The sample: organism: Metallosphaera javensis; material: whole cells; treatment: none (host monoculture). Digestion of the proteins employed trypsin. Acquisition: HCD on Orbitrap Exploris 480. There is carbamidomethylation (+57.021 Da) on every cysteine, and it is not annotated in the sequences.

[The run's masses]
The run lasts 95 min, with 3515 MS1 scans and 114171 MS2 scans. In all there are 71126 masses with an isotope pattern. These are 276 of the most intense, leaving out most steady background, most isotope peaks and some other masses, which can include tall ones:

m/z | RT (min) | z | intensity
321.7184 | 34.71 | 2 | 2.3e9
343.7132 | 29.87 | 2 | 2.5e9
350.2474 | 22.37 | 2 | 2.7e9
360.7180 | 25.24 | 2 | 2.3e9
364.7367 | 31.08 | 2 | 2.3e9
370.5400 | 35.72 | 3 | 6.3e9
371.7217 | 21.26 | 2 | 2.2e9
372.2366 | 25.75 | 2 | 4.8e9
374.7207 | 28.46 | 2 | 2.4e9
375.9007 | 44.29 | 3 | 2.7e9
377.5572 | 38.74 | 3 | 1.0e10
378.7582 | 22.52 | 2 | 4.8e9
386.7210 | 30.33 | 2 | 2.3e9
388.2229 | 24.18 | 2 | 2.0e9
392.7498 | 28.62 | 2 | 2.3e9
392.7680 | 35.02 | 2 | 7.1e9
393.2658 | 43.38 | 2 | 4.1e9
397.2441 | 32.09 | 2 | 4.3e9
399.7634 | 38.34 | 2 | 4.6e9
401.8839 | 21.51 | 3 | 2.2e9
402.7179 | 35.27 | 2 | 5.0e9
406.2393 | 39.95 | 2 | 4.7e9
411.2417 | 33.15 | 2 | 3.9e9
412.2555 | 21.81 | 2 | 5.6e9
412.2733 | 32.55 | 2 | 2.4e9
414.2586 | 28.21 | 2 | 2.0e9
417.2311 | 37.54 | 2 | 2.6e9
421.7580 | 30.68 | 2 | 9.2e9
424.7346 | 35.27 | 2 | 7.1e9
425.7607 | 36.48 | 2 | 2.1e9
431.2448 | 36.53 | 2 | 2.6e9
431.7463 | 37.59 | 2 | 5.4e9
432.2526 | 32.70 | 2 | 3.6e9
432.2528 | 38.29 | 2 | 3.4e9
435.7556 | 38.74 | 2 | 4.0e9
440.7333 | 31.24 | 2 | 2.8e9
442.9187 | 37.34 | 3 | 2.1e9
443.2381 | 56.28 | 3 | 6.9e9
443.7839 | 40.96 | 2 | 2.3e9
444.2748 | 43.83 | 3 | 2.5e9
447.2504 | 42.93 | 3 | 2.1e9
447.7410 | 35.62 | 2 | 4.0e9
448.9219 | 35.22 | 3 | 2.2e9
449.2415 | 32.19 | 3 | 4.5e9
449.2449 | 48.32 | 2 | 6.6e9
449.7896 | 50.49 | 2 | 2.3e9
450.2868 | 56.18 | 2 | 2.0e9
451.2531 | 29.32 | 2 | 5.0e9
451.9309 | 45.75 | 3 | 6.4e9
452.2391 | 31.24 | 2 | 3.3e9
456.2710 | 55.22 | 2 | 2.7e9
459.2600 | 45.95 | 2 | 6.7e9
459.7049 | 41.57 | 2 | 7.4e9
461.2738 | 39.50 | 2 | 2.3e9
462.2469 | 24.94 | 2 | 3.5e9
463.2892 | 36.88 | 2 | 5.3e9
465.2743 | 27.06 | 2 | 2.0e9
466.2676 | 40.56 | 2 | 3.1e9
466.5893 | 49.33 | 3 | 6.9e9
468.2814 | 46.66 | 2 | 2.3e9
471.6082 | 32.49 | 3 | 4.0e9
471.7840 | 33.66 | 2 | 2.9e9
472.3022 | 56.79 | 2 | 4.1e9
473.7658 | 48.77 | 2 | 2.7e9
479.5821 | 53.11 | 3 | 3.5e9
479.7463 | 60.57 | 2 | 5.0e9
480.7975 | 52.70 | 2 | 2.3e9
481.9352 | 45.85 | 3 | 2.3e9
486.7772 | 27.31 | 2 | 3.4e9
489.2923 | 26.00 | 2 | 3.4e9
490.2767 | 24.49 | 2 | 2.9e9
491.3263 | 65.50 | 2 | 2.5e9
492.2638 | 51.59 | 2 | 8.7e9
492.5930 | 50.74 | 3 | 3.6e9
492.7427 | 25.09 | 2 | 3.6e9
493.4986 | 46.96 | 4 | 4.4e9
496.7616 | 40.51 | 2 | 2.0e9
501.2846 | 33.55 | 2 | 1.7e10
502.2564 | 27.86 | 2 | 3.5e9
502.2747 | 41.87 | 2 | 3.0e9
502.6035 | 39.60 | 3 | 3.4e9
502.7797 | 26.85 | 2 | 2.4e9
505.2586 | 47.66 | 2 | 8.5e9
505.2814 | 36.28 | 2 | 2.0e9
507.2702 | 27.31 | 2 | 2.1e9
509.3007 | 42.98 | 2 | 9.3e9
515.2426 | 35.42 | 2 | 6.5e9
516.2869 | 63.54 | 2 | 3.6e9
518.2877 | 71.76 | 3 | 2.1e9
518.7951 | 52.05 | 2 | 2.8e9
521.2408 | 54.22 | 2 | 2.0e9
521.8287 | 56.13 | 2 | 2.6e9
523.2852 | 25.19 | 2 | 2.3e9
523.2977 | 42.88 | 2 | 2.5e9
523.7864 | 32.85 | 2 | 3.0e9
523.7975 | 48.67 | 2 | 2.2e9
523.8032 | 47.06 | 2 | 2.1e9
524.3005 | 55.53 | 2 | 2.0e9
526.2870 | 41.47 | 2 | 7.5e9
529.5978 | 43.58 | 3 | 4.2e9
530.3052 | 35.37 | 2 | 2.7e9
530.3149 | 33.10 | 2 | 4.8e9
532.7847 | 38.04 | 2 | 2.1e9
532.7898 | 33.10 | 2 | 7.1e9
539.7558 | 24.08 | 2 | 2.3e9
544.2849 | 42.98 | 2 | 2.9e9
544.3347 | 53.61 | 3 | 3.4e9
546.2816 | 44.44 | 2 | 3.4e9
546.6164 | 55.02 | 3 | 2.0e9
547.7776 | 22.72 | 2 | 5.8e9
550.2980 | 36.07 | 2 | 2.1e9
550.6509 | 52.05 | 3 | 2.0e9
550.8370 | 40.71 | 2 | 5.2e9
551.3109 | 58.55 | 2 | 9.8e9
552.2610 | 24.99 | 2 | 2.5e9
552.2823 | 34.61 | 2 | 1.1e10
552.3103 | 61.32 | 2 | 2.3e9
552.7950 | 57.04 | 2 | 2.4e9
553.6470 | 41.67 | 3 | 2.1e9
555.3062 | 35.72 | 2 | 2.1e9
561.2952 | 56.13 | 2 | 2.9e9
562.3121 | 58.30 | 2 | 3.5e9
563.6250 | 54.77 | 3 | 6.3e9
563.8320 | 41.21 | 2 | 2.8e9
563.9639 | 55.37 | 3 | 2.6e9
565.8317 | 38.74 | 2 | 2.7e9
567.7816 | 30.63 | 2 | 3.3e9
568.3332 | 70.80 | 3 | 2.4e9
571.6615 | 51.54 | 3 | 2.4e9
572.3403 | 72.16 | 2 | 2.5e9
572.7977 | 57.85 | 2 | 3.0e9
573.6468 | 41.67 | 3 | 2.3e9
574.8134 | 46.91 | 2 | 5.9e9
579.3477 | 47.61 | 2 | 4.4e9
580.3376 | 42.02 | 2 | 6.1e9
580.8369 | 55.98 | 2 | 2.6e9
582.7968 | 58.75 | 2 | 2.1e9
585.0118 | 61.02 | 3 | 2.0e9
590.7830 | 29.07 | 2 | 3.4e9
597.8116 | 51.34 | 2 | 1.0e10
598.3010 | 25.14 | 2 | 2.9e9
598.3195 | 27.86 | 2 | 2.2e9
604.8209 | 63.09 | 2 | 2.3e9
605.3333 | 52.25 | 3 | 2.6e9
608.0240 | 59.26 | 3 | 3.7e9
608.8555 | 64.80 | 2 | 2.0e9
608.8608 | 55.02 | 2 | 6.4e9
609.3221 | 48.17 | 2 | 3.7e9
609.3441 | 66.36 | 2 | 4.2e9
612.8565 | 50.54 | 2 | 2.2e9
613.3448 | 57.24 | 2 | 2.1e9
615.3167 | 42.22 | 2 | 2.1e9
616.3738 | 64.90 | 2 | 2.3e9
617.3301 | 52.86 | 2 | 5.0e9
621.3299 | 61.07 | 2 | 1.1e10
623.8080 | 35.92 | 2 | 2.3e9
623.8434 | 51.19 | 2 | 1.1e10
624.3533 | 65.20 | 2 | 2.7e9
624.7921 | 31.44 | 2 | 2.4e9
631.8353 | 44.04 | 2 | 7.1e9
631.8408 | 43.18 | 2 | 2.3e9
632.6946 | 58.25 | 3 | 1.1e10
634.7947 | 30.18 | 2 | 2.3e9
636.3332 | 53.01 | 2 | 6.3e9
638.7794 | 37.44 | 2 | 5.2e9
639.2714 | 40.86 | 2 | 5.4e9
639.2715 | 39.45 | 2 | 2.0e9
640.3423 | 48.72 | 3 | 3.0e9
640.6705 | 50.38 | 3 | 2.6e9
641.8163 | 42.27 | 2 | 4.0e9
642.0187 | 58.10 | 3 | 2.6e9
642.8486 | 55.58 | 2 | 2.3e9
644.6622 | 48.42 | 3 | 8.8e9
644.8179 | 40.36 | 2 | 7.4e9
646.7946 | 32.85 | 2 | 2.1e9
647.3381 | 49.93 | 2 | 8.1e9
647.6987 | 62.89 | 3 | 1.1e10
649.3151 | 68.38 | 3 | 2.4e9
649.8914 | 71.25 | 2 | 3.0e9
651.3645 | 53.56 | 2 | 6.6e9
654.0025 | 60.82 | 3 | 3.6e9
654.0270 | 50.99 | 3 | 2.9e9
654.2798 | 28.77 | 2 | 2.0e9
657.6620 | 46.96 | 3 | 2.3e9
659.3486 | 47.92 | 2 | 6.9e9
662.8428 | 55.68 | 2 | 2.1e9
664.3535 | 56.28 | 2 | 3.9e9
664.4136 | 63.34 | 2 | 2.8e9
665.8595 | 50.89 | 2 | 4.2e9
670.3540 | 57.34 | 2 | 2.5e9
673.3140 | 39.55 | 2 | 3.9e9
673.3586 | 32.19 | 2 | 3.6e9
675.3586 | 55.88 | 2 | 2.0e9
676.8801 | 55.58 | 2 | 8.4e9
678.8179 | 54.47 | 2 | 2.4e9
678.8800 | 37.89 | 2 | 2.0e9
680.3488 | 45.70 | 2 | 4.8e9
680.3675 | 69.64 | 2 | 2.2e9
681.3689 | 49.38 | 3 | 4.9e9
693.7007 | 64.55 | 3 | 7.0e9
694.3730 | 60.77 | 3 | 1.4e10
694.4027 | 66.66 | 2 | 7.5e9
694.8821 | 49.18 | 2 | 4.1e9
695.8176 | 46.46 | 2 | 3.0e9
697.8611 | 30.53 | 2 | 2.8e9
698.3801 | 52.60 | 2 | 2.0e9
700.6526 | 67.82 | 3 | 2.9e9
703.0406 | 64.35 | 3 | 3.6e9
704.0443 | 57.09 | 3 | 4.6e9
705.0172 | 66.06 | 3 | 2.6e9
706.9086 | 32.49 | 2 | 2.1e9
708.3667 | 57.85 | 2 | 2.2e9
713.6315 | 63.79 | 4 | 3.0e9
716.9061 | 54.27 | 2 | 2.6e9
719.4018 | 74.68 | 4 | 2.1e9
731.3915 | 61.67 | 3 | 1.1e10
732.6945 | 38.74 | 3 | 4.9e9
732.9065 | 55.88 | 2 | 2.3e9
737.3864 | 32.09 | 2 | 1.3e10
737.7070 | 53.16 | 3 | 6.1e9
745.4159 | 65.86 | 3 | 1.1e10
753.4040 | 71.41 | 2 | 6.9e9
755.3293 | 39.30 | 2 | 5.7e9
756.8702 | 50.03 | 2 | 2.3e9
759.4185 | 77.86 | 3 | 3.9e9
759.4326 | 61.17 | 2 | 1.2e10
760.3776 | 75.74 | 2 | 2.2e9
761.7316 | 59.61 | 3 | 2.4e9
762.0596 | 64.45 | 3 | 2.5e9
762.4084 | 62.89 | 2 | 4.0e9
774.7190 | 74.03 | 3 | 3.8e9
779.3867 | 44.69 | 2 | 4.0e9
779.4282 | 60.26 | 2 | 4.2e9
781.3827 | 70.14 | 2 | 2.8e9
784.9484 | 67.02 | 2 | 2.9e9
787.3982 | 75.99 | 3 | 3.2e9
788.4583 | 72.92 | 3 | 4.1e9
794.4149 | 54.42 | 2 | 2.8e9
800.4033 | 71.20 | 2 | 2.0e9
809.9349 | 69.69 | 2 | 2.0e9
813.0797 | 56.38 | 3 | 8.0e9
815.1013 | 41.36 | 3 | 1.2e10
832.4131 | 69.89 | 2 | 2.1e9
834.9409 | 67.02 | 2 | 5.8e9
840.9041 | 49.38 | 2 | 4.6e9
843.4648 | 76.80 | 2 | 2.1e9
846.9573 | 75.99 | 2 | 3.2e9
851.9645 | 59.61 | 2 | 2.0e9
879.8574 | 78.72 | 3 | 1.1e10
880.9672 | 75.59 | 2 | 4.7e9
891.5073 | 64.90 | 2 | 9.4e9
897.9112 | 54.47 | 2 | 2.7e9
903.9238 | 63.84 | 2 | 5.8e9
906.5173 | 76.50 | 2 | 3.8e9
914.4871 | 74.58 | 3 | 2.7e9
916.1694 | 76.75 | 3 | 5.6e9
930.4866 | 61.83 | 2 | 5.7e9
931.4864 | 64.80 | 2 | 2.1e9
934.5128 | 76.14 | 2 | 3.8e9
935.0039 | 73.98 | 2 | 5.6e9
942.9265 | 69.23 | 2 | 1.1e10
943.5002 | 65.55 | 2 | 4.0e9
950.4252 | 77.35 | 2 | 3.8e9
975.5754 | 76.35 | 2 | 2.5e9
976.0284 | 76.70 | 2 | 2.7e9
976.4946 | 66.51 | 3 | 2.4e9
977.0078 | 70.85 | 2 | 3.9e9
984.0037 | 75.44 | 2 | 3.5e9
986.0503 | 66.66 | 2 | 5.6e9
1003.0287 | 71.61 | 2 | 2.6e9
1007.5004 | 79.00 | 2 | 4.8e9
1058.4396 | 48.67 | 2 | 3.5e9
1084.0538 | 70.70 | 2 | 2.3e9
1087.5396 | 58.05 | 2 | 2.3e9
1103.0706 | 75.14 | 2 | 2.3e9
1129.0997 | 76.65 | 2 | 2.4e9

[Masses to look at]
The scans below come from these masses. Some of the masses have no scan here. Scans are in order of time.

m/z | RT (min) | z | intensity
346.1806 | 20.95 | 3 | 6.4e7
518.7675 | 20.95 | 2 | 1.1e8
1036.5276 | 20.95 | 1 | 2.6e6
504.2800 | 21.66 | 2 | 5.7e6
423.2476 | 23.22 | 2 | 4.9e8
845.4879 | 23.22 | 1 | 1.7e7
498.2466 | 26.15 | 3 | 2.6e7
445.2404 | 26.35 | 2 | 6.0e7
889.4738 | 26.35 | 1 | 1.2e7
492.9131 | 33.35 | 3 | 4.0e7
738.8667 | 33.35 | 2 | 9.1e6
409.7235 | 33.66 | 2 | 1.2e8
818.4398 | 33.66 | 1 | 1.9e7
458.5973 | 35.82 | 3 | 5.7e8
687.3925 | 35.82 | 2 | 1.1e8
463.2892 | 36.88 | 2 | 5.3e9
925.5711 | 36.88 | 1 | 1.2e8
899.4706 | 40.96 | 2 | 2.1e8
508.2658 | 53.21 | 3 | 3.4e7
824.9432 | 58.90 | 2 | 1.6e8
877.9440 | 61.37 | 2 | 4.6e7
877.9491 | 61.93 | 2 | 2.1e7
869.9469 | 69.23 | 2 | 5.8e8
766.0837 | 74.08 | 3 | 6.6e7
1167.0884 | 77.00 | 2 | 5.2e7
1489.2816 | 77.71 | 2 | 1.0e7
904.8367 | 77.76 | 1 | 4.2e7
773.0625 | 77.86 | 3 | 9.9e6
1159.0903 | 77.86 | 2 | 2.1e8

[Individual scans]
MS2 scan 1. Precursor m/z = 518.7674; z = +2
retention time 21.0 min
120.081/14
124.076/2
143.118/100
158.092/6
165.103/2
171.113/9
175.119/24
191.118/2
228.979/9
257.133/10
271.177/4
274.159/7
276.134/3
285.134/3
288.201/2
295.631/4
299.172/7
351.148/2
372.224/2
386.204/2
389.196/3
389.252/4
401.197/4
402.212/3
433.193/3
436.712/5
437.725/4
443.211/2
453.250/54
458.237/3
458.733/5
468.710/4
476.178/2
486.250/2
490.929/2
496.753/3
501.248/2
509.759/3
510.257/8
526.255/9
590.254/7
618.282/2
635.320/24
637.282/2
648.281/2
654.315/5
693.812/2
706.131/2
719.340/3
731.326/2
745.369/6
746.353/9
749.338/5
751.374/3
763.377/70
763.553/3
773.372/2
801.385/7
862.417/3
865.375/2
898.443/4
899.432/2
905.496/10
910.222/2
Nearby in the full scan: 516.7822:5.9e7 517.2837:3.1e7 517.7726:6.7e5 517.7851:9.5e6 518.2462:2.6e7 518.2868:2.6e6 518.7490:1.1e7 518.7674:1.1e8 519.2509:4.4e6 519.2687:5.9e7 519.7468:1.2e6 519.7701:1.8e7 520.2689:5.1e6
What each peak is: 175.119 is y1+; 288.201 is y2+; 389.252 is y3+; 635.320 is y5+; 763.377 is y6+; 905.496 is y7+; 453.250 is y7++; 274.159 is b2+; 402.212 is b3+; 648.281 is b5+; 749.338 is b6+; 862.417 is b7+; 158.092 is y1-NH3+; 271.177 is y2-NH3+; 372.224 is y3-NH3+; 618.282 is y5-NH3+; 745.369 is y6-H2O+; 746.353 is y6-NH3+; 257.133 is b2-NH3+; 731.326 is b6-H2O+; 509.759 is p-H2O++; 510.257 is p-NH3++; 386.204 is internal K(+14.02)QD; 476.178 is internal QDMT
Putative peptide: MK(+14.02)QDMTLR - 90%

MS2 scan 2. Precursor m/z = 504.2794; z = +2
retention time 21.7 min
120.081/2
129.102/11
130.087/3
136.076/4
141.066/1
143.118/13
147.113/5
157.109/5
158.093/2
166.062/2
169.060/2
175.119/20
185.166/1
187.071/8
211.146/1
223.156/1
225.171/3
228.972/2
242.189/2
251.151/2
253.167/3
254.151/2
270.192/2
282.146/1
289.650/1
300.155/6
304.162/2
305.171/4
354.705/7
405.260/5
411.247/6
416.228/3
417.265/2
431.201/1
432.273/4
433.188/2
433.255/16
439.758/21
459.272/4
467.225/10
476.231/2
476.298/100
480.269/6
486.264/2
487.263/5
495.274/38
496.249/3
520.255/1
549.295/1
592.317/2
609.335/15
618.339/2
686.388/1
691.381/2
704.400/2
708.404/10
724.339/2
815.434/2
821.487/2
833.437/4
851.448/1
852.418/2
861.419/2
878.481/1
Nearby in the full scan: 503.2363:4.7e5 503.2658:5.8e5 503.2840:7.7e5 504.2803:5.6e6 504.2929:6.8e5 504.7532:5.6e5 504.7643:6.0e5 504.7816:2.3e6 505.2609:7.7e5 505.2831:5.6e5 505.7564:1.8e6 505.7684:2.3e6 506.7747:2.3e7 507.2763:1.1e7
What each peak is: 175.119 is y1+; 304.162 is y2+; 467.225 is y3+; 609.335 is y4+; 305.171 is y4++; 708.404 is y5+; 354.705 is y5++; 821.487 is y6+; 411.247 is y6++; 439.758 is y7++; 187.071 is b2+; 300.155 is b3+; 704.400 is b6+; 833.437 is b7+; 157.109 is y1-H2O+; 158.093 is y1-NH3+; 691.381 is y5-NH3+; 169.060 is b2-H2O+; 282.146 is b3-H2O+; 686.388 is b6-H2O+; 815.434 is b7-H2O+; 495.274 is p-H2O++; 136.076 is imm Y
Putative peptide: EGLVK(+14.02)YER - 90%

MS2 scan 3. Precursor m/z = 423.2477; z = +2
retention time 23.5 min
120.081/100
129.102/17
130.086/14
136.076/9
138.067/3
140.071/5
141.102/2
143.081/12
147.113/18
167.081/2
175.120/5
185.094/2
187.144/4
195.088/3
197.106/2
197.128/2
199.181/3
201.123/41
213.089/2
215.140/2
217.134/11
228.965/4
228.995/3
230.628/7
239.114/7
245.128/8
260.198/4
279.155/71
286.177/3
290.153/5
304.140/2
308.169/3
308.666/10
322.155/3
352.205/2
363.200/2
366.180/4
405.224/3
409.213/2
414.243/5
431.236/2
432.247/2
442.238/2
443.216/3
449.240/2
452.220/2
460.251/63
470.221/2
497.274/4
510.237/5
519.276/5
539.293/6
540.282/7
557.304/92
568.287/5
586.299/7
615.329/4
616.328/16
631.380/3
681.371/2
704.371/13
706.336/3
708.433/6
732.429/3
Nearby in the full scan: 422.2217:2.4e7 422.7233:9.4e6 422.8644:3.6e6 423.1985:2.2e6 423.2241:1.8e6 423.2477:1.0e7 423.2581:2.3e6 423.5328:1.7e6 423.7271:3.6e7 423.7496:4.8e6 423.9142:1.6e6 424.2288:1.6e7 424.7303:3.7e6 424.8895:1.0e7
What each peak is: 147.113 is y1+; 260.198 is y2+; 708.433 is y6+; 239.114 is b2+; 586.299 is b5+; 129.102 is y1-H2O+; 130.086 is y1-NH3+; 405.224 is b4-H2O+; 568.287 is b5-H2O+; 681.371 is b6-H2O+; 414.243 is p-H2O++; 136.076 is imm Y
Putative peptide: HTLAYLK - 90%

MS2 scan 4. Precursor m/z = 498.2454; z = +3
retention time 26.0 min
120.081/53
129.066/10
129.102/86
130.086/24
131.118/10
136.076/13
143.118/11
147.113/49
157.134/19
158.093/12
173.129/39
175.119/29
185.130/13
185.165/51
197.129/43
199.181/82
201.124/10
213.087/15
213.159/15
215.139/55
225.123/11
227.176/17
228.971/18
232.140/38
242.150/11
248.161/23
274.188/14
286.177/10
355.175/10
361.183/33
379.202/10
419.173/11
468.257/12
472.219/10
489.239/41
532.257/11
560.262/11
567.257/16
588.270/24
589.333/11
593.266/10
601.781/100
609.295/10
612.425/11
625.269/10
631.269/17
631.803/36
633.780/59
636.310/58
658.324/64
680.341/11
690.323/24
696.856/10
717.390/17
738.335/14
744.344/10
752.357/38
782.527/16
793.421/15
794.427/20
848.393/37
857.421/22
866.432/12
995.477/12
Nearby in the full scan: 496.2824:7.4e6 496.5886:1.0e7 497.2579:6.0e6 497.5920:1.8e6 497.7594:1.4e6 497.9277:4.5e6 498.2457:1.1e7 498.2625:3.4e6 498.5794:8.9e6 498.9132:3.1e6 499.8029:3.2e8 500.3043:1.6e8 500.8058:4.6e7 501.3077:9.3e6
What each peak is: 175.119 is y1+; 232.140 is y2+; 361.183 is y3+; 489.239 is y4+; 636.310 is y5+; 848.393 is y7+; 560.262 is y9++; 633.780 is y10++; 690.323 is y11++; 227.176 is b2+; 857.421 is b7+; 158.093 is y1-NH3+; 472.219 is y4-NH3+; 601.781 is y10-CH4SO++; 625.269 is y10-NH3++; 658.324 is y11-CH4SO++; 793.421 is b7-CH4SO+; 199.181 is a2+; 419.173 is internal M(+15.99)RD; 532.257 is internal IM(+15.99)RD; 120.081 is imm F
Putative peptide: LIM(+15.99)RDPDFQEGR - 99%

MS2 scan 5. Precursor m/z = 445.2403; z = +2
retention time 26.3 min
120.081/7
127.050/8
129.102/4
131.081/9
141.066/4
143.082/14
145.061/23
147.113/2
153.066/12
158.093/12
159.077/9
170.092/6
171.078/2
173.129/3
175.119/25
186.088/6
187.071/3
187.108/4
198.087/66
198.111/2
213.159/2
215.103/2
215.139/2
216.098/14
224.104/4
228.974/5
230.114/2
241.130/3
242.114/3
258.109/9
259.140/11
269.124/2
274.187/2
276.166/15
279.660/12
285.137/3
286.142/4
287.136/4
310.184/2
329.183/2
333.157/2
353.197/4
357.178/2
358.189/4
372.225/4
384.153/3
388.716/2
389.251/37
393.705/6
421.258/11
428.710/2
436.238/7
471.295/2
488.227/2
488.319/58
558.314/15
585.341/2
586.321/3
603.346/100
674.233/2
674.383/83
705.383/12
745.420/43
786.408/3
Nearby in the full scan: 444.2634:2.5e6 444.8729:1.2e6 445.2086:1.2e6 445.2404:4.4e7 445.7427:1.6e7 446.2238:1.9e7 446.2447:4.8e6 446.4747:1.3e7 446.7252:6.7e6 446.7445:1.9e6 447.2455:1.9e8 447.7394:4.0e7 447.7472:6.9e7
What each peak is: 175.119 is y1+; 276.166 is y2+; 389.251 is y3+; 488.319 is y4+; 603.346 is y5+; 674.383 is y6+; 745.420 is y7+; 145.061 is b2+; 216.098 is b3+; 287.136 is b4+; 158.093 is y1-NH3+; 259.140 is y2-NH3+; 372.225 is y3-NH3+; 471.295 is y4-NH3+; 585.341 is y5-H2O+; 586.321 is y5-NH3+; 329.183 is y6-NH3++; 127.050 is b2-H2O+; 198.087 is b3-H2O+; 269.124 is b4-H2O+; 384.153 is b5-H2O+; 436.238 is p-H2O++; 131.081 is internal SA-CO; 141.066 is internal SA-H2O; 143.082 is internal AA; 159.077 is internal SA; 187.071 is internal AD; 187.108 is internal DV-CO; 213.159 is internal VL; 215.103 is internal DV; 215.139 is internal LT; 230.114 is internal SAA; 258.109 is internal AAD; 286.142 is internal ADV; 357.178 is internal AADV
Putative peptide: GSAADVLTR - 99%

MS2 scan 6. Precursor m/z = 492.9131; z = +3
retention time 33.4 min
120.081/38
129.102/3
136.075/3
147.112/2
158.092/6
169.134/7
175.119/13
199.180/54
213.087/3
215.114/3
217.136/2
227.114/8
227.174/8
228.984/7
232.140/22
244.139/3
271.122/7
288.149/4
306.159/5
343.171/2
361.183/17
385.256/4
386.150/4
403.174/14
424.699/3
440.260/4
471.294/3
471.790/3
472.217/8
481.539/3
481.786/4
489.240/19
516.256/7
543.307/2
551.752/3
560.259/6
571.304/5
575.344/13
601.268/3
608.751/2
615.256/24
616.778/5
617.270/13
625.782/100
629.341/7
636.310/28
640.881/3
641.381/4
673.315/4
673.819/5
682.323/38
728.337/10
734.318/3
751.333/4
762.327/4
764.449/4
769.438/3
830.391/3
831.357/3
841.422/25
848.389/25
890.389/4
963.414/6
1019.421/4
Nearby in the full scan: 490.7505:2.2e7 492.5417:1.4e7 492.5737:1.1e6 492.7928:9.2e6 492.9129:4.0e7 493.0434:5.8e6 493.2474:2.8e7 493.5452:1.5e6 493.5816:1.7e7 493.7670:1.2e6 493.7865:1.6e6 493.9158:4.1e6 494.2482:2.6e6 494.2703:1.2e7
Compared with scan 4, this peptide measures about 16.00 Da lighter. Shared peaks include that scan's b2+, y1+, y2+, y3+, y4+, y5+, y7+ and y9++. Shifted by that mass, divided by the ion's charge: that scan's b7+ to 841.422, y10++ to 625.782, y11++ to 682.323.
What each peak is: 175.119 is y1+; 232.140 is y2+; 361.183 is y3+; 489.240 is y4+; 636.310 is y5+; 751.333 is y6+; 848.389 is y7+; 424.699 is y7++; 963.414 is y8+; 560.259 is y9++; 625.782 is y10++; 682.323 is y11++; 227.174 is b2+; 629.341 is b5+; 841.422 is b7+; 158.092 is y1-NH3+; 215.114 is y2-NH3+; 343.171 is y3-H2O+; 472.217 is y4-NH3+; 831.357 is y7-NH3+; 551.752 is y9-NH3++; 616.778 is y10-H2O++; 617.270 is y10-NH3++; 673.315 is y11-H2O++; 199.180 is a2+; 213.087 is internal DP; 288.149 is internal MR; 403.174 is internal MRD; 516.256 is internal IMRD; 120.081 is imm F; 673.819 is y11-H2O++ M+1
Putative peptide: LIMRDPDFQEGR - 99%

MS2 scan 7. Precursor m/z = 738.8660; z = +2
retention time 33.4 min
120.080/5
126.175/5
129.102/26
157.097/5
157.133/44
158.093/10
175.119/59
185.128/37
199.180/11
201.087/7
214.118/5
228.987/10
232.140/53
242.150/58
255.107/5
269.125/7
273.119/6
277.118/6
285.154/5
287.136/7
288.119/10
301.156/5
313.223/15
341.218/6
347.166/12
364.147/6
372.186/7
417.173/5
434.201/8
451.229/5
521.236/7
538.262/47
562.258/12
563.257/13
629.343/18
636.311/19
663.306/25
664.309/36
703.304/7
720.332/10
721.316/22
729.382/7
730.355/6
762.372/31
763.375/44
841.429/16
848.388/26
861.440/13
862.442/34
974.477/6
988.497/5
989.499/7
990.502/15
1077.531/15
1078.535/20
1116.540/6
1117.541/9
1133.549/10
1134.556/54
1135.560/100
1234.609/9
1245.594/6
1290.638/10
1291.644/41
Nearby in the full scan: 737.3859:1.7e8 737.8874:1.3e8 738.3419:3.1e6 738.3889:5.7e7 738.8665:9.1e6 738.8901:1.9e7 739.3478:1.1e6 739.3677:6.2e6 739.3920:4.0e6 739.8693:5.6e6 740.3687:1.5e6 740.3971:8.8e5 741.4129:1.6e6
Same neutral mass as scan 6, in a different charge state and at about the same time. Shared peaks include scan 6's b5+, b7+, y1+, y2+, y5+ and y7+.
What each peak is: 175.119 is y1+; 232.140 is y2+; 636.311 is y5+; 848.388 is y7+; 629.343 is b5+; 841.429 is b7+; 988.497 is b8+; 1116.540 is b9+; 1245.594 is b10+; 158.093 is y1-NH3+; 199.180 is a2+; 730.355 is p-NH3++; 120.080 is imm F
Putative peptide: LIMRDPDFQEGR - 99%
Apparently also in the isolation window: AIGVGSQVVTSQDGR, 2+, precursor 737.39. Ions: 185.128 is b2+; 242.150 is b3+; 341.218 is b4+; 347.166 is y3+; 562.258 is y5+; 663.306 is y6+; 762.372 is y7+; 861.440 is y8+; 989.499 is y9+; 1133.549 is y11+

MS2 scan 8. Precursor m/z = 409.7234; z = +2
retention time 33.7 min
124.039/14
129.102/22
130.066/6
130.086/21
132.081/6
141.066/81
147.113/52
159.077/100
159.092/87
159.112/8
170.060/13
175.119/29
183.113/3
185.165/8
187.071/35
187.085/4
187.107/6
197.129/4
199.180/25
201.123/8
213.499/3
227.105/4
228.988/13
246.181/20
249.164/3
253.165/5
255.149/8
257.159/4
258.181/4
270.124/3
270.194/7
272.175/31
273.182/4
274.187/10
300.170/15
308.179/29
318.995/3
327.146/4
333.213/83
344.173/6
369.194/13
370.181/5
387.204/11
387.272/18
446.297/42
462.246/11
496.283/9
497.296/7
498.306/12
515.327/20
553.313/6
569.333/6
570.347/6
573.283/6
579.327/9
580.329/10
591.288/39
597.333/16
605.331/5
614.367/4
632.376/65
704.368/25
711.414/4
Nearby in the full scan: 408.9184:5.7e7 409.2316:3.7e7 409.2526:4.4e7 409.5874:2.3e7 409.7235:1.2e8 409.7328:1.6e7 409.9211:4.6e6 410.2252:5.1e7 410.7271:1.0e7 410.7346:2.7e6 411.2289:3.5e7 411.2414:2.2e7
What each peak is: 147.113 is y1+; 246.181 is y2+; 333.213 is y3+; 446.297 is y4+; 632.376 is y5+; 187.071 is b2+; 129.102 is y1-H2O+; 130.086 is y1-NH3+; 614.367 is y5-H2O+; 308.179 is y5-NH3++; 159.077 is a2+; 159.112 is internal SV-CO; 183.113 is internal IS-H2O; 187.107 is internal SV; 201.123 is internal IS; 272.175 is internal WI-CO; 300.170 is internal WI; 369.194 is internal WIS-H2O; 387.204 is internal WIS; 159.092 is imm W
Putative peptide: GEWISVK - 90%

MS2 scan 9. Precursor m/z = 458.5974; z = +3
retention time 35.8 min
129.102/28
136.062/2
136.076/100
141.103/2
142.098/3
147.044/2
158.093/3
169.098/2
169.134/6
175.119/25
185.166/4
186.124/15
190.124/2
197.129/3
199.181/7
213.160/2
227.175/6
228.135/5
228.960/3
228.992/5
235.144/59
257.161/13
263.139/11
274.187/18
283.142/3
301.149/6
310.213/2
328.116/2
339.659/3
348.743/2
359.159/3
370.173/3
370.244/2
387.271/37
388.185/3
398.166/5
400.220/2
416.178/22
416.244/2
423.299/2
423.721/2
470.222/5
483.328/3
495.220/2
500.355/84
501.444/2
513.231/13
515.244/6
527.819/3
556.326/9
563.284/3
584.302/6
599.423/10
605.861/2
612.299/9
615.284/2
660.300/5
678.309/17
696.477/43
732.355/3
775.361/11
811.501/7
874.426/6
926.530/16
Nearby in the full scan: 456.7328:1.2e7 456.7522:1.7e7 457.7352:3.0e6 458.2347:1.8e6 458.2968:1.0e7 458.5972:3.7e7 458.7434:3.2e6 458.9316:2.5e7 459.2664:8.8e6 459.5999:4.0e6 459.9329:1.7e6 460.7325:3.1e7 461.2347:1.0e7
What each peak is: 175.119 is y1+; 274.187 is y2+; 387.271 is y3+; 500.355 is y4+; 599.423 is y5+; 696.477 is y6+; 348.743 is y6++; 811.501 is y7+; 926.530 is y8+; 527.819 is y9++; 556.326 is y10++; 605.861 is y11++; 263.139 is b2+; 563.284 is b5+; 678.309 is b6+; 339.659 is b6++; 775.361 is b7+; 388.185 is b7++; 874.426 is b8+; 158.093 is y1-NH3+; 257.161 is y2-NH3+; 370.244 is y3-NH3+; 483.328 is y4-NH3+; 660.300 is b6-H2O+; 235.144 is a2+; 169.134 is internal PV-CO; 185.166 is internal VL-CO; 186.124 is internal GK; 197.129 is internal PV; 199.181 is internal LI-CO; 213.160 is internal VL; 227.175 is internal LI; 301.149 is internal GKD; 310.213 is internal PVL; 328.116 is internal DDP; 359.159 is internal KDD; 400.220 is internal VGKD; 416.178 is internal GKDD; 423.299 is internal PVLI; 136.076 is imm Y
Putative peptide: YVGKDDPVLIVR - 99%

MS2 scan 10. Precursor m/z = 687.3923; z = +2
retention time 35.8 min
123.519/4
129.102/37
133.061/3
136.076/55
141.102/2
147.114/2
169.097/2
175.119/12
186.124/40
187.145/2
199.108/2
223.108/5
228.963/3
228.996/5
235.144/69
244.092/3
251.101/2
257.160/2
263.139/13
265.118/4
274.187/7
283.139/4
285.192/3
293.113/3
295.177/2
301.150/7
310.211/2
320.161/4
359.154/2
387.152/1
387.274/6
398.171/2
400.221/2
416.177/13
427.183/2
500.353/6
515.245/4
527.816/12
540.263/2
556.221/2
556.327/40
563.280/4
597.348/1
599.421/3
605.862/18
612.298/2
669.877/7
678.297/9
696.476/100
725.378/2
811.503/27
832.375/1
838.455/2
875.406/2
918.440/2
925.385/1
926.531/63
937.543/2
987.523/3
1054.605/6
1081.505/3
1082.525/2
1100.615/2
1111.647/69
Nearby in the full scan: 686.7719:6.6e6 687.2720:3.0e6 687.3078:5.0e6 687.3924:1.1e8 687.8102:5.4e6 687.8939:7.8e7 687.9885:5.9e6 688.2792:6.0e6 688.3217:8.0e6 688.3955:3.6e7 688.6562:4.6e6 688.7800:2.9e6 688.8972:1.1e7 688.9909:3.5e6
The same neutral mass as scan 9, in a different charge state and at about the same time. The peaks in common include scan 9's y4+, y5+, y6+, y7+, y8+, y9++, y10++ and y11++.
What each peak is: 175.119 is y1+; 274.187 is y2+; 387.274 is y3+; 500.353 is y4+; 599.421 is y5+; 696.476 is y6+; 811.503 is y7+; 926.531 is y8+; 527.816 is y9++; 1111.647 is y10+; 556.327 is y10++; 605.862 is y11++; 263.139 is b2+; 320.161 is b3+; 563.280 is b5+; 987.523 is b9+; 257.160 is y2-NH3+; 597.348 is y11-NH3++; 235.144 is a2+; 186.124 is internal GK; 285.192 is internal VGK; 301.150 is internal GKD; 310.211 is internal PVL; 359.154 is internal KDD; 400.221 is internal VGKD; 416.177 is internal GKDD; 427.183 is internal DDPV; 136.076 is imm Y
Putative peptide: YVGKDDPVLIVR - 99%

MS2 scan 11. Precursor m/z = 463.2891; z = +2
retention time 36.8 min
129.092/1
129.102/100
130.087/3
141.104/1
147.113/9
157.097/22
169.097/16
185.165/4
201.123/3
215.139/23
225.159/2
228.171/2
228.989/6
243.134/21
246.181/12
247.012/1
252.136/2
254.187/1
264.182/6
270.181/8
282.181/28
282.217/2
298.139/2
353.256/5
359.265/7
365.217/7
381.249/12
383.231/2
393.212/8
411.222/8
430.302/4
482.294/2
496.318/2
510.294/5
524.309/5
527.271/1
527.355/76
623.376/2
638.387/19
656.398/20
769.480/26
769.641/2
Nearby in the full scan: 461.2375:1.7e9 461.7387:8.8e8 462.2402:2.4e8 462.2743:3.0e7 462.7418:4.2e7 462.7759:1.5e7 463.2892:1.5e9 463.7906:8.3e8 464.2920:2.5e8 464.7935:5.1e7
What each peak is: 147.113 is y1+; 246.181 is y2+; 359.265 is y3+; 430.302 is y4+; 527.355 is y5+; 264.182 is y5++; 656.398 is y6+; 769.480 is y7+; 157.097 is b2+; 270.181 is b3+; 130.087 is y1-NH3+; 228.171 is y2-H2O+; 638.387 is y6-H2O+; 129.102 is a2+; 141.104 is internal PA-CO; 169.097 is internal PA; 215.139 is internal IE-CO; 243.134 is internal IE; 282.181 is internal PAL; 298.139 is internal EPA; 381.249 is internal PALV; 411.222 is internal IEPA
Putative peptide: GVIEPALVK - 99%

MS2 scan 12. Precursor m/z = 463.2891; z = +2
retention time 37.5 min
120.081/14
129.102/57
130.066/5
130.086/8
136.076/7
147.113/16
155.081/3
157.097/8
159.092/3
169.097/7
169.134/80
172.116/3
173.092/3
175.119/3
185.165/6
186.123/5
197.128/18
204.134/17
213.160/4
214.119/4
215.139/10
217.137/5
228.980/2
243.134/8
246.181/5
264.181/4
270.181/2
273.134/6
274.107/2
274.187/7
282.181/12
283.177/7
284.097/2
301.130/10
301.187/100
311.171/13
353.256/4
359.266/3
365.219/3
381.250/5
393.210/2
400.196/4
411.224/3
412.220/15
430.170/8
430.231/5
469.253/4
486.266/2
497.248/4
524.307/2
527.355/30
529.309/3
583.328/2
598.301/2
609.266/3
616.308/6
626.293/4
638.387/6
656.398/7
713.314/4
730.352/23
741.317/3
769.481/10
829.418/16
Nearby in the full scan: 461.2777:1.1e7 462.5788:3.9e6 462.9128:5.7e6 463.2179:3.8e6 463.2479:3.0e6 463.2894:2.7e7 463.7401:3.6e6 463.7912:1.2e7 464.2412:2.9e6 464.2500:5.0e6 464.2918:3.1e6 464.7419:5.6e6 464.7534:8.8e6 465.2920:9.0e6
The same precursor as scan 11. The peaks in common include scan 11's b3+, y1+, y2+, y3+, y5+, y5++, y6+ and y7+.
What each peak is: 147.113 is y1+; 246.181 is y2+; 359.266 is y3+; 527.355 is y5+; 264.181 is y5++; 656.398 is y6+; 769.481 is y7+; 157.097 is b2+; 270.181 is b3+; 130.086 is y1-NH3+; 638.387 is y6-H2O+; 129.102 is a2+; 282.181 is internal PAL; 381.250 is internal PALV; 411.224 is internal IEPA
Putative peptide: GVIEPALVK - 99%

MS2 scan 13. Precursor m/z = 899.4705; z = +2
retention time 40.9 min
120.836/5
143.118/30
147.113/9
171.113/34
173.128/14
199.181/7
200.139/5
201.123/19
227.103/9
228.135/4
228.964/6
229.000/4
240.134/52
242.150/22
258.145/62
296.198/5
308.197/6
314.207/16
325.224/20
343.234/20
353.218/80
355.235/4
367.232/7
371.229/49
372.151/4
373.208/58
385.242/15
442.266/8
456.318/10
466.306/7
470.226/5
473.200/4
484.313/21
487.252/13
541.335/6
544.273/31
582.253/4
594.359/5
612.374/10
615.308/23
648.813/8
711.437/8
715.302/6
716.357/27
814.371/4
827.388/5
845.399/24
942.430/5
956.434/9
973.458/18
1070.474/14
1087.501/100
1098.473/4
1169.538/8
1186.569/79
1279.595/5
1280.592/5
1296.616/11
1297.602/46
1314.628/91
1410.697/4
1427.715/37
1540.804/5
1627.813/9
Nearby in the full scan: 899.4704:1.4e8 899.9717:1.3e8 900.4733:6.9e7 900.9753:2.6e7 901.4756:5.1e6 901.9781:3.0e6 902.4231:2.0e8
What each peak is: 147.113 is y1+; 373.208 is y3+; 487.252 is y4+; 544.273 is y5+; 615.308 is y6+; 716.357 is y7+; 845.399 is y8+; 973.458 is y9+; 1087.501 is y10+; 1186.569 is y11+; 1314.628 is y12+; 1427.715 is y13+; 1540.804 is y14+; 1627.813 is y15+; 171.113 is b2+; 258.145 is b3+; 371.229 is b4+; 484.313 is b5+; 612.374 is b6+; 711.437 is b7+; 470.226 is y4-NH3+; 827.388 is y8-H2O+; 956.434 is y9-NH3+; 1070.474 is y10-NH3+; 1169.538 is y11-NH3+; 1296.616 is y12-H2O+; 1297.602 is y12-NH3+; 648.813 is y12-H2O++; 1410.697 is y13-NH3+; 240.134 is b3-H2O+; 353.218 is b4-H2O+; 466.306 is b5-H2O+; 594.359 is b6-H2O+; 143.118 is a2+; 343.234 is a4+; 456.318 is a5+; 173.128 is internal SL-CO; 200.139 is internal QV-CO; 201.123 is internal SL; 227.103 is internal PE; 228.135 is internal QV; 242.150 is internal IQ; 296.198 is internal SLI-H2O; 314.207 is internal SLI; 355.235 is internal LIQ; 372.151 is internal NQE; 442.266 is internal SLIQ; 473.200 is internal NQET
Putative peptide: AVSLIQVNQETAGNPEK - 99%

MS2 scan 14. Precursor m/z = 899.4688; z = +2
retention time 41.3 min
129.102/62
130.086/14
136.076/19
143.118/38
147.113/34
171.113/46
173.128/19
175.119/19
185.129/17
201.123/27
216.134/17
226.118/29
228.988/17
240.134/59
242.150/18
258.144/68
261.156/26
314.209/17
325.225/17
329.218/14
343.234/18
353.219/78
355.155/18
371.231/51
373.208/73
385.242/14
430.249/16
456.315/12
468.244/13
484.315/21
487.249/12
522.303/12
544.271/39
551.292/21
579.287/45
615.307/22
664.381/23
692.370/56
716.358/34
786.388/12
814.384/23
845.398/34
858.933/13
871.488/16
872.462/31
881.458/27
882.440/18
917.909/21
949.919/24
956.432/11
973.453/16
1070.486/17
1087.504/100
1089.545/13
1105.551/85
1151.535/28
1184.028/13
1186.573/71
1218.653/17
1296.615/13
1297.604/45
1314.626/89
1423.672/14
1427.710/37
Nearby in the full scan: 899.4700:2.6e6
The same precursor as scan 13 and at about the same time. The peaks in common include scan 13's y6+, y7+, y8+, y9+, y10+, y11+, y12+ and y13+.
What each peak is: 147.113 is y1+; 373.208 is y3+; 487.249 is y4+; 544.271 is y5+; 615.307 is y6+; 716.358 is y7+; 845.398 is y8+; 973.453 is y9+; 1087.504 is y10+; 1186.573 is y11+; 1314.626 is y12+; 1427.710 is y13+; 171.113 is b2+; 258.144 is b3+; 371.231 is b4+; 484.315 is b5+; 129.102 is y1-H2O+; 130.086 is y1-NH3+; 956.432 is y9-NH3+; 1070.486 is y10-NH3+; 1296.615 is y12-H2O+; 1297.604 is y12-NH3+; 240.134 is b3-H2O+; 353.219 is b4-H2O+; 143.118 is a2+; 343.234 is a4+; 456.315 is a5+; 173.128 is internal SL-CO; 201.123 is internal SL; 242.150 is internal IQ; 314.209 is internal SLI
Putative peptide: AVSLIQVNQETAGNPEK - 99%

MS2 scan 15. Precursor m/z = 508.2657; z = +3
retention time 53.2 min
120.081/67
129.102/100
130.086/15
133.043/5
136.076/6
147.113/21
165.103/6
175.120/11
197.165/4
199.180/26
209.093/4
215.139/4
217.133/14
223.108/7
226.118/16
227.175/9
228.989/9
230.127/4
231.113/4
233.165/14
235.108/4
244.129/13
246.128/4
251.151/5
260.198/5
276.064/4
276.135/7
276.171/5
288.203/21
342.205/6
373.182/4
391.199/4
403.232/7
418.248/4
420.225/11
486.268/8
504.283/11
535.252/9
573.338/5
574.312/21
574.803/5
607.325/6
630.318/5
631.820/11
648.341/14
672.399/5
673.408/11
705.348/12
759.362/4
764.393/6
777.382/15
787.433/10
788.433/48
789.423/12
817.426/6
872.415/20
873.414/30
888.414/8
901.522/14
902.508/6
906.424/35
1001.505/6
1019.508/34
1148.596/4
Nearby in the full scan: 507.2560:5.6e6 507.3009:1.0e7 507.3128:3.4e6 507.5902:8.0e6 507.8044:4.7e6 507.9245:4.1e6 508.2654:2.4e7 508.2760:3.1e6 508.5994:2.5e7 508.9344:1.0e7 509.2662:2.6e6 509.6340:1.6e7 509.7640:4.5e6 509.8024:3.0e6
What each peak is: 147.113 is y1+; 260.198 is y2+; 420.225 is y3+; 535.252 is y4+; 648.341 is y5+; 777.382 is y6+; 906.424 is y7+; 1019.508 is y8+; 574.312 is y9++; 631.820 is y10++; 705.348 is y11++; 504.283 is b4+; 129.102 is y1-H2O+; 130.086 is y1-NH3+; 888.414 is y7-H2O+; 1001.505 is y8-H2O+; 486.268 is b4-H2O+; 244.129 is b4-NH3++; 233.165 is a2+; 276.064 is internal DC; 391.199 is internal FDK; 120.081 is imm F; 133.043 is imm C(cam)
Putative peptide: IFDKLEELDCIK - 99%

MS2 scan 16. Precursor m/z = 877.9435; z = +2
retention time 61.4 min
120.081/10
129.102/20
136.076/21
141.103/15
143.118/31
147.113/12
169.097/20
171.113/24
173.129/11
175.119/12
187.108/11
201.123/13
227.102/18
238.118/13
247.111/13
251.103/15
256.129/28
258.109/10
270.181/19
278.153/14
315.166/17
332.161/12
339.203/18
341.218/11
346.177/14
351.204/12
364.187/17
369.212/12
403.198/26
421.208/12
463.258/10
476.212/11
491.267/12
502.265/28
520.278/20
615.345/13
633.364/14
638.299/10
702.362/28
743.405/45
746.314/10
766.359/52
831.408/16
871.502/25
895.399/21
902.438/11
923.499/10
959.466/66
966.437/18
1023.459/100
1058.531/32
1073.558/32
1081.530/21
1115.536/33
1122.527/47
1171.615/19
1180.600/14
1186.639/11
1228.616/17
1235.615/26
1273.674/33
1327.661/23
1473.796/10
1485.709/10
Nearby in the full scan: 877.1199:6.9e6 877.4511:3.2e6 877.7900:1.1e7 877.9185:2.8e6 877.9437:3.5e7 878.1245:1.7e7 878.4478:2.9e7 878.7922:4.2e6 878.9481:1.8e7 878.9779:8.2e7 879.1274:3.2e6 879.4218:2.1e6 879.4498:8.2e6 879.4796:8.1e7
What each peak is: 147.113 is y1+; 278.153 is y2+; 491.267 is y4+; 638.299 is y5+; 766.359 is y7+; 895.399 is y8+; 966.437 is y9+; 1023.459 is y10+; 1122.527 is y11+; 1235.615 is y12+; 1485.709 is y14+; 171.113 is b2+; 270.181 is b3+; 520.278 is b5+; 633.364 is b6+; 129.102 is y1-H2O+; 702.362 is y7-CH4SO+; 831.408 is y8-CH4SO+; 902.438 is y9-CH4SO+; 959.466 is y10-CH4SO+; 1058.531 is y11-CH4SO+; 1171.615 is y12-CH4SO+; 339.203 is b4-H2O+; 502.265 is b5-H2O+; 615.345 is b6-H2O+; 143.118 is a2+; 258.109 is internal GAE; 341.218 is internal LVGA; 346.177 is internal SYL-H2O; 364.187 is internal SYL; 463.258 is internal IVSY; 136.076 is imm Y
Putative peptide: GIVSYLVGAEGAM(+15.99)NVMK - 99%
Apparently also in the isolation window: NSLIFVSYQAEGTLGR, 2+, precursor 877.95. Ions: 175.119 is y1+; 315.166 is b3+; 1081.530 is y10+; 1180.600 is y11+; 1327.661 is y12+

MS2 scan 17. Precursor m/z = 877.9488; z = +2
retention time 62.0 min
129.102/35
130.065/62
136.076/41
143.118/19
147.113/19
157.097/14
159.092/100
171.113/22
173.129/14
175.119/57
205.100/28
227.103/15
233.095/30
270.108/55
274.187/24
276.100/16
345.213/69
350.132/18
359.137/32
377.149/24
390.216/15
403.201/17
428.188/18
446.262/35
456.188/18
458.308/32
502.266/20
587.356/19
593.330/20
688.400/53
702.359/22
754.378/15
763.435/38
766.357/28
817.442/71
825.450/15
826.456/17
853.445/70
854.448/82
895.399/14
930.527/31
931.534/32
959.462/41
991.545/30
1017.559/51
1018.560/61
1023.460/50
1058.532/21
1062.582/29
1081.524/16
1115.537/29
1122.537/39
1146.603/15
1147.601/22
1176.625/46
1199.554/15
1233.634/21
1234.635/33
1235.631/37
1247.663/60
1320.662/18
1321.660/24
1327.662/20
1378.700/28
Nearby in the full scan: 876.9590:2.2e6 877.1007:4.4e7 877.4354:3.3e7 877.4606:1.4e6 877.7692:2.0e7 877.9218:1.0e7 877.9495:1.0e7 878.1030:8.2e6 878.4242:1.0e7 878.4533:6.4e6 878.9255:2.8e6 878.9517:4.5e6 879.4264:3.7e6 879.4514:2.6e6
What each peak is: 147.113 is y1+; 766.357 is y7+; 895.399 is y8+; 1023.460 is y10+; 1122.537 is y11+; 171.113 is b2+; 129.102 is y1-H2O+; 702.359 is y7-CH4SO+; 959.462 is y10-CH4SO+; 1058.532 is y11-CH4SO+; 502.266 is b5-H2O+; 143.118 is a2+; 136.076 is imm Y
Putative peptide: GIVSYLVGAEGAMNVM(+15.99)K - 45%; or GIVSYLVGAEGAM(+15.99)NVMK - 45%
Apparently also in the isolation window: KLYGEYVPGDWSSESLETEAIVR, 3+, precursor 876.77. Ions: 175.119 is y1+; 274.187 is y2+; 458.308 is y4+; 587.356 is y5+; 688.400 is y6+; 754.378 is b6+; 817.442 is y7+; 853.445 is b7+; 930.527 is y8+; 1017.559 is y9+; 1146.603 is y10+; 1233.634 is y11+; 1320.662 is y12+

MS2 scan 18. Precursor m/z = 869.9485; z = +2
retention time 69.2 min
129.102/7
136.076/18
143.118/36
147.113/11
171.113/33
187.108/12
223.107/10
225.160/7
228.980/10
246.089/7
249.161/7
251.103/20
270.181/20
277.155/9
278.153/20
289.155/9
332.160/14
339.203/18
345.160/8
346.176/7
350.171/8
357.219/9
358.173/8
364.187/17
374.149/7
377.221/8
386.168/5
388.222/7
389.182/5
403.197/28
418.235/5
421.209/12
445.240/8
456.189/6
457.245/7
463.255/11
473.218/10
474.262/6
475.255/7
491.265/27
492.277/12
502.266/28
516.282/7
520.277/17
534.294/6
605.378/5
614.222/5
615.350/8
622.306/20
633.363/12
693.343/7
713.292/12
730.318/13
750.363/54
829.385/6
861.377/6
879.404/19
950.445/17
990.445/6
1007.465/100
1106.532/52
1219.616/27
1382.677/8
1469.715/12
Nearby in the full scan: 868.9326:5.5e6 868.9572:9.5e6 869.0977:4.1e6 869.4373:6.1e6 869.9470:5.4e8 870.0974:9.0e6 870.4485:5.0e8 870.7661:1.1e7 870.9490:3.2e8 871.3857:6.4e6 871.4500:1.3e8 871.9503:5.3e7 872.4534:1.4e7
Relative to scan 16, this peptide measures about 15.99 Da lighter. Recurring here: that scan's b2+, b3+, b5+, b6+, y1+, y2+ and y4+. Moved by the same mass: that scan's y5+ to 622.306, y7+ to 750.363, y8+ to 879.404, y9+ to 950.445, y10+ to 1007.465.
What each peak is: 147.113 is y1+; 278.153 is y2+; 377.221 is y3+; 491.265 is y4+; 622.306 is y5+; 693.343 is y6+; 750.363 is y7+; 879.404 is y8+; 950.445 is y9+; 1007.465 is y10+; 1106.532 is y11+; 1219.616 is y12+; 1382.677 is y13+; 1469.715 is y14+; 171.113 is b2+; 270.181 is b3+; 520.277 is b5+; 633.363 is b6+; 129.102 is y1-H2O+; 990.445 is y10-NH3+; 339.203 is b4-H2O+; 502.266 is b5-H2O+; 615.350 is b6-H2O+; 143.118 is a2+; 187.108 is internal VS; 223.107 is internal SY-CO; 246.089 is internal MN; 249.161 is internal YL-CO; 251.103 is internal SY; 277.155 is internal YL; 332.160 is internal VSY-H2O; 345.160 is internal MNV; 346.176 is internal SYL-H2O; 350.171 is internal VSY; 364.187 is internal SYL; 374.149 is internal GAMN; 463.255 is internal IVSY; 136.076 is imm Y
Putative peptide: GIVSYLVGAEGAMNVMK - 99%

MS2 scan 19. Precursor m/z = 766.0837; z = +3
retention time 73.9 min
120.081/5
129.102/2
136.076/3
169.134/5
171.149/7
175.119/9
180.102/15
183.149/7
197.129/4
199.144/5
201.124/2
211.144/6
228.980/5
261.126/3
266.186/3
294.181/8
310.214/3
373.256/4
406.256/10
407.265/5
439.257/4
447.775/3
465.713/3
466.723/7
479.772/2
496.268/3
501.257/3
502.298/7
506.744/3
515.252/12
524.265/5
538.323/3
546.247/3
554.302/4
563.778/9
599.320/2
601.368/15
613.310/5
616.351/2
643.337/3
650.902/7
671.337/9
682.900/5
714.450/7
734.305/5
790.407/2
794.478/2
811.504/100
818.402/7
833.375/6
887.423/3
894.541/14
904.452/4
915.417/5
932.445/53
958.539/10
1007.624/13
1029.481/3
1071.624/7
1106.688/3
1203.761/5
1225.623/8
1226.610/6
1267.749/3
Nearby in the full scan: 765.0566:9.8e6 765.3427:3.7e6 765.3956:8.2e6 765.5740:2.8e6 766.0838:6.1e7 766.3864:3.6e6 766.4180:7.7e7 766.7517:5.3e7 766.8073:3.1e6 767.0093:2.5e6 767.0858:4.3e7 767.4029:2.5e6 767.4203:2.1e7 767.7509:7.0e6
What each peak is: 175.119 is y1+; 199.144 is b2+; 524.265 is b5+; 671.337 is b6+; 818.402 is b7+; 932.445 is b8+; 466.723 is b8++; 515.252 is b9++; 563.778 is b10++; 1225.623 is b11+; 613.310 is b11++; 915.417 is b8-NH3+; 506.744 is b9-NH3++; 171.149 is a2+; 496.268 is a5+; 643.337 is a6+; 790.407 is a7+; 904.452 is a8+; 294.181 is internal PPV; 310.214 is internal PVL; 407.265 is internal PPVL; 439.257 is internal PLVE; 546.247 is internal HFFN; 120.081 is imm F
Putative peptide: VVGMHFFNPPVLMPLVEIVR selected as M+2 - 75%

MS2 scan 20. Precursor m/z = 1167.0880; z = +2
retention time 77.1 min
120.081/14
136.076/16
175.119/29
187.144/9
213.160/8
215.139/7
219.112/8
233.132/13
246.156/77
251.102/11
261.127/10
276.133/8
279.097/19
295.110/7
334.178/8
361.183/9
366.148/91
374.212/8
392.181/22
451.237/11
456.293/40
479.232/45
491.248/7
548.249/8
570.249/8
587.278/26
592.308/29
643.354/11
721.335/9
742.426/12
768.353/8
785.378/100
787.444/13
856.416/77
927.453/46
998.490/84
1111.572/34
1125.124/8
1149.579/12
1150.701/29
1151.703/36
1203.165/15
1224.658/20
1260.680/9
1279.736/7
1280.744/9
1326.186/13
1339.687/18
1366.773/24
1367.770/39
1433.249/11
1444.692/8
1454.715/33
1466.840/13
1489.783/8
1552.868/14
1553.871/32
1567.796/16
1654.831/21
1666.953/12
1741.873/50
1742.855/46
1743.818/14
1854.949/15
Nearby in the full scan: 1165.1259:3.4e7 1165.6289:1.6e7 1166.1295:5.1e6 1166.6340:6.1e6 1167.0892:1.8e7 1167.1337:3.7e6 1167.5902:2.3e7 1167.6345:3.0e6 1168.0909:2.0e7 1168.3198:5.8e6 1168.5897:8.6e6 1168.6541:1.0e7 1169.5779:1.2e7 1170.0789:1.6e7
What each peak is: 175.119 is y1+; 246.156 is y2+; 361.183 is y3+; 587.278 is y5+; 785.378 is y7+; 856.416 is y8+; 927.453 is y9+; 998.490 is y10+; 1111.572 is y11+; 1224.658 is y12+; 1339.687 is y13+; 1454.715 is y14+; 1567.796 is y15+; 1654.831 is y16+; 1741.873 is y17+; 1854.949 is y18+; 219.112 is b2+; 366.148 is b3+; 479.232 is b4+; 570.249 is y5-NH3+; 768.353 is y7-NH3+; 451.237 is a4+; 233.132 is internal M(+15.99)I-CO; 261.127 is internal M(+15.99)I; 295.110 is internal FM(+15.99); 374.212 is internal M(+15.99)II; 120.081 is imm F
Putative peptide: AFM(+15.99)IISSLDDLLAAAPTPEDAR - 99%

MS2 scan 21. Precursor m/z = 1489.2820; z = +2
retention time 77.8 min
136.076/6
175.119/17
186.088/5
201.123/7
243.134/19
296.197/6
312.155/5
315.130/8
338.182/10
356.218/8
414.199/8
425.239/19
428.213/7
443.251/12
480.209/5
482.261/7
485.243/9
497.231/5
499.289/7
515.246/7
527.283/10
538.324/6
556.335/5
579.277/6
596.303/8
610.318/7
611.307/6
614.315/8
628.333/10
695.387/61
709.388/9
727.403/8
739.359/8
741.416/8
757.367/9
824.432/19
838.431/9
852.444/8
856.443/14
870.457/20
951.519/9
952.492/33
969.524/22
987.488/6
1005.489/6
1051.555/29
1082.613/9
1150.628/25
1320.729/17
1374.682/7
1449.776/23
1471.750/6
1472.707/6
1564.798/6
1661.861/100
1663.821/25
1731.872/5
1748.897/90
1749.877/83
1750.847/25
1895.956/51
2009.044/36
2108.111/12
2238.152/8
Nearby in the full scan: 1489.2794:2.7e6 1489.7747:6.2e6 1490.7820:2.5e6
What each peak is: -
Putative peptide: unidentified

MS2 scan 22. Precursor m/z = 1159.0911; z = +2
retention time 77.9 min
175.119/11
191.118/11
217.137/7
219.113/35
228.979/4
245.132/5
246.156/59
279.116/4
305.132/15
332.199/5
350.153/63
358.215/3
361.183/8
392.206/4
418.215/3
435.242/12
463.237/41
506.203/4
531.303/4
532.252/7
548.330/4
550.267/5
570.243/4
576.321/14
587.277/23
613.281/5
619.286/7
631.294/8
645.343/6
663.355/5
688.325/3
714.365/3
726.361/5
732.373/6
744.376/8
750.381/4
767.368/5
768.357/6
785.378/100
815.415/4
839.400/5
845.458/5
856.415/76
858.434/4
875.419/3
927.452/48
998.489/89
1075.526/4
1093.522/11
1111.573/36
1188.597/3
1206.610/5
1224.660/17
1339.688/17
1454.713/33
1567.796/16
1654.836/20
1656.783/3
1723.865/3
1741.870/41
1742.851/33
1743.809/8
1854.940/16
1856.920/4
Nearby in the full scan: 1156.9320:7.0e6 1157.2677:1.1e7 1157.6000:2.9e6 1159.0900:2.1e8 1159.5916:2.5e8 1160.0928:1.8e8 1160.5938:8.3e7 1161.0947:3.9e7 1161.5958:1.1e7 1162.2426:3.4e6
Against scan 20, this peptide measures about 15.99 Da lighter. Shared peaks include scan 20's y11+, y12+, y13+, y14+, y15+, y16+, y17+ and y18+. Shifted by that mass: scan 20's b3+ to 350.153, b4+ to 463.237.
What each peak is: 175.119 is y1+; 246.156 is y2+; 361.183 is y3+; 587.277 is y5+; 688.325 is y6+; 785.378 is y7+; 856.415 is y8+; 927.452 is y9+; 998.489 is y10+; 1111.573 is y11+; 1224.660 is y12+; 1339.688 is y13+; 1454.713 is y14+; 1567.796 is y15+; 1654.836 is y16+; 1741.870 is y17+; 1854.940 is y18+; 219.113 is b2+; 350.153 is b3+; 463.237 is b4+; 576.321 is b5+; 663.355 is b6+; 750.381 is b7+; 1093.522 is b10+; 1206.610 is b11+; 767.368 is y7-H2O+; 768.357 is y7-NH3+; 645.343 is b6-H2O+; 732.373 is b7-H2O+; 845.458 is b8-H2O+; 1188.597 is b11-H2O+; 191.118 is a2+; 435.242 is a4+; 548.330 is a5+; 217.137 is internal MI-CO; 245.132 is internal MI; 279.116 is internal FM; 358.215 is internal MII
Putative peptide: AFMIISSLDDLLAAAPTPEDAR - 99%

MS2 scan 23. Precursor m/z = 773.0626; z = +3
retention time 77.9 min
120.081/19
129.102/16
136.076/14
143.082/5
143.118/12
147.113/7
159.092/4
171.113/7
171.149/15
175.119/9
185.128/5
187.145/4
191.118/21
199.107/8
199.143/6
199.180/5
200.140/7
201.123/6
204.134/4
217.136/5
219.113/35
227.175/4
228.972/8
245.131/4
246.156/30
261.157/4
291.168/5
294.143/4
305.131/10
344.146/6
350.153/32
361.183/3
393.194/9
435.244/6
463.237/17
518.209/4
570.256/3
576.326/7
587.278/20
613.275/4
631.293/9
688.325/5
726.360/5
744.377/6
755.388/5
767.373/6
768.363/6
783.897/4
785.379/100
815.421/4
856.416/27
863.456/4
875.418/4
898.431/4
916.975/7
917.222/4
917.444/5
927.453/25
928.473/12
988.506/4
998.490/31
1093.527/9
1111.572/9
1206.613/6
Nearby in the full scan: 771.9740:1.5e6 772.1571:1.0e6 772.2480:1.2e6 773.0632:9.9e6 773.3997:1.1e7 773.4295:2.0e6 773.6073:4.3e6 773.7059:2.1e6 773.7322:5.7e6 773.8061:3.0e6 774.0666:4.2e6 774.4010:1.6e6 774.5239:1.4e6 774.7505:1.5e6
Same neutral mass as scan 22, in a different charge state and at about the same time. The peaks in common include scan 22's y3+, y5+, y6+, y7+, y8+, y9+, y10+ and y11+.
What each peak is: 175.119 is y1+; 246.156 is y2+; 361.183 is y3+; 587.278 is y5+; 294.143 is y5++; 688.325 is y6+; 785.379 is y7+; 393.194 is y7++; 856.416 is y8+; 927.453 is y9+; 998.490 is y10+; 1111.572 is y11+; 219.113 is b2+; 350.153 is b3+; 463.237 is b4+; 576.326 is b5+; 1093.527 is b10+; 1206.613 is b11+; 570.256 is y5-NH3+; 191.118 is a2+; 435.244 is a4+; 143.082 is internal AA; 171.113 is internal PT-CO; 185.128 is internal LA; 199.107 is internal PT; 199.180 is internal II-CO; 201.123 is internal IS; 217.136 is internal MI-CO; 227.175 is internal II; 245.131 is internal MI; 344.146 is internal LDD; 120.081 is imm F
Putative peptide: AFMIISSLDDLLAAAPTPEDAR - 99%

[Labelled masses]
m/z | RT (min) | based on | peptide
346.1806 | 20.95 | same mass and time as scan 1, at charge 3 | MK(+14.02)QDMTLR
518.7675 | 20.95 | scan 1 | MK(+14.02)QDMTLR
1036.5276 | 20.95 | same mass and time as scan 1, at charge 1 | MK(+14.02)QDMTLR
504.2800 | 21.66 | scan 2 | EGLVK(+14.02)YER
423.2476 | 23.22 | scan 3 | HTLAYLK
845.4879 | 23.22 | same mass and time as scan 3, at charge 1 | HTLAYLK
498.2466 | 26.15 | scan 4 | LIM(+15.99)RDPDFQEGR
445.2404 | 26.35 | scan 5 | GSAADVLTR
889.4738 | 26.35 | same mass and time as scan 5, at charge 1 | GSAADVLTR
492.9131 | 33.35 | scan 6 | LIMRDPDFQEGR
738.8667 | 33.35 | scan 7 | LIMRDPDFQEGR
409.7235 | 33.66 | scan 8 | GEWISVK
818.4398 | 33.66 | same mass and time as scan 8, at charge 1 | GEWISVK
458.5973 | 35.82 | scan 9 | YVGKDDPVLIVR
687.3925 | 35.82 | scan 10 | YVGKDDPVLIVR
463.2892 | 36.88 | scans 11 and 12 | GVIEPALVK
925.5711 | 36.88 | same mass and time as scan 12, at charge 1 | GVIEPALVK
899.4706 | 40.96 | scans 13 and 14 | AVSLIQVNQETAGNPEK
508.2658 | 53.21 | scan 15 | IFDKLEELDCIK
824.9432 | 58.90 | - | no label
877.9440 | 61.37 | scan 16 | GIVSYLVGAEGAM(+15.99)NVMK
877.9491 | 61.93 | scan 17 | GIVSYLVGAEGAMNVM(+15.99)K (site uncertain)
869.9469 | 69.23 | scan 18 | GIVSYLVGAEGAMNVMK
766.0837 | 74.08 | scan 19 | VVGMHFFNPPVLMPLVEIVR selected as M+2 (uncertain)
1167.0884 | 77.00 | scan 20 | AFM(+15.99)IISSLDDLLAAAPTPEDAR
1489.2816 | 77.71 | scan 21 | no label
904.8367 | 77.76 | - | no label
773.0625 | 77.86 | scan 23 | AFMIISSLDDLLAAAPTPEDAR
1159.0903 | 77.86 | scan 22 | AFMIISSLDDLLAAAPTPEDAR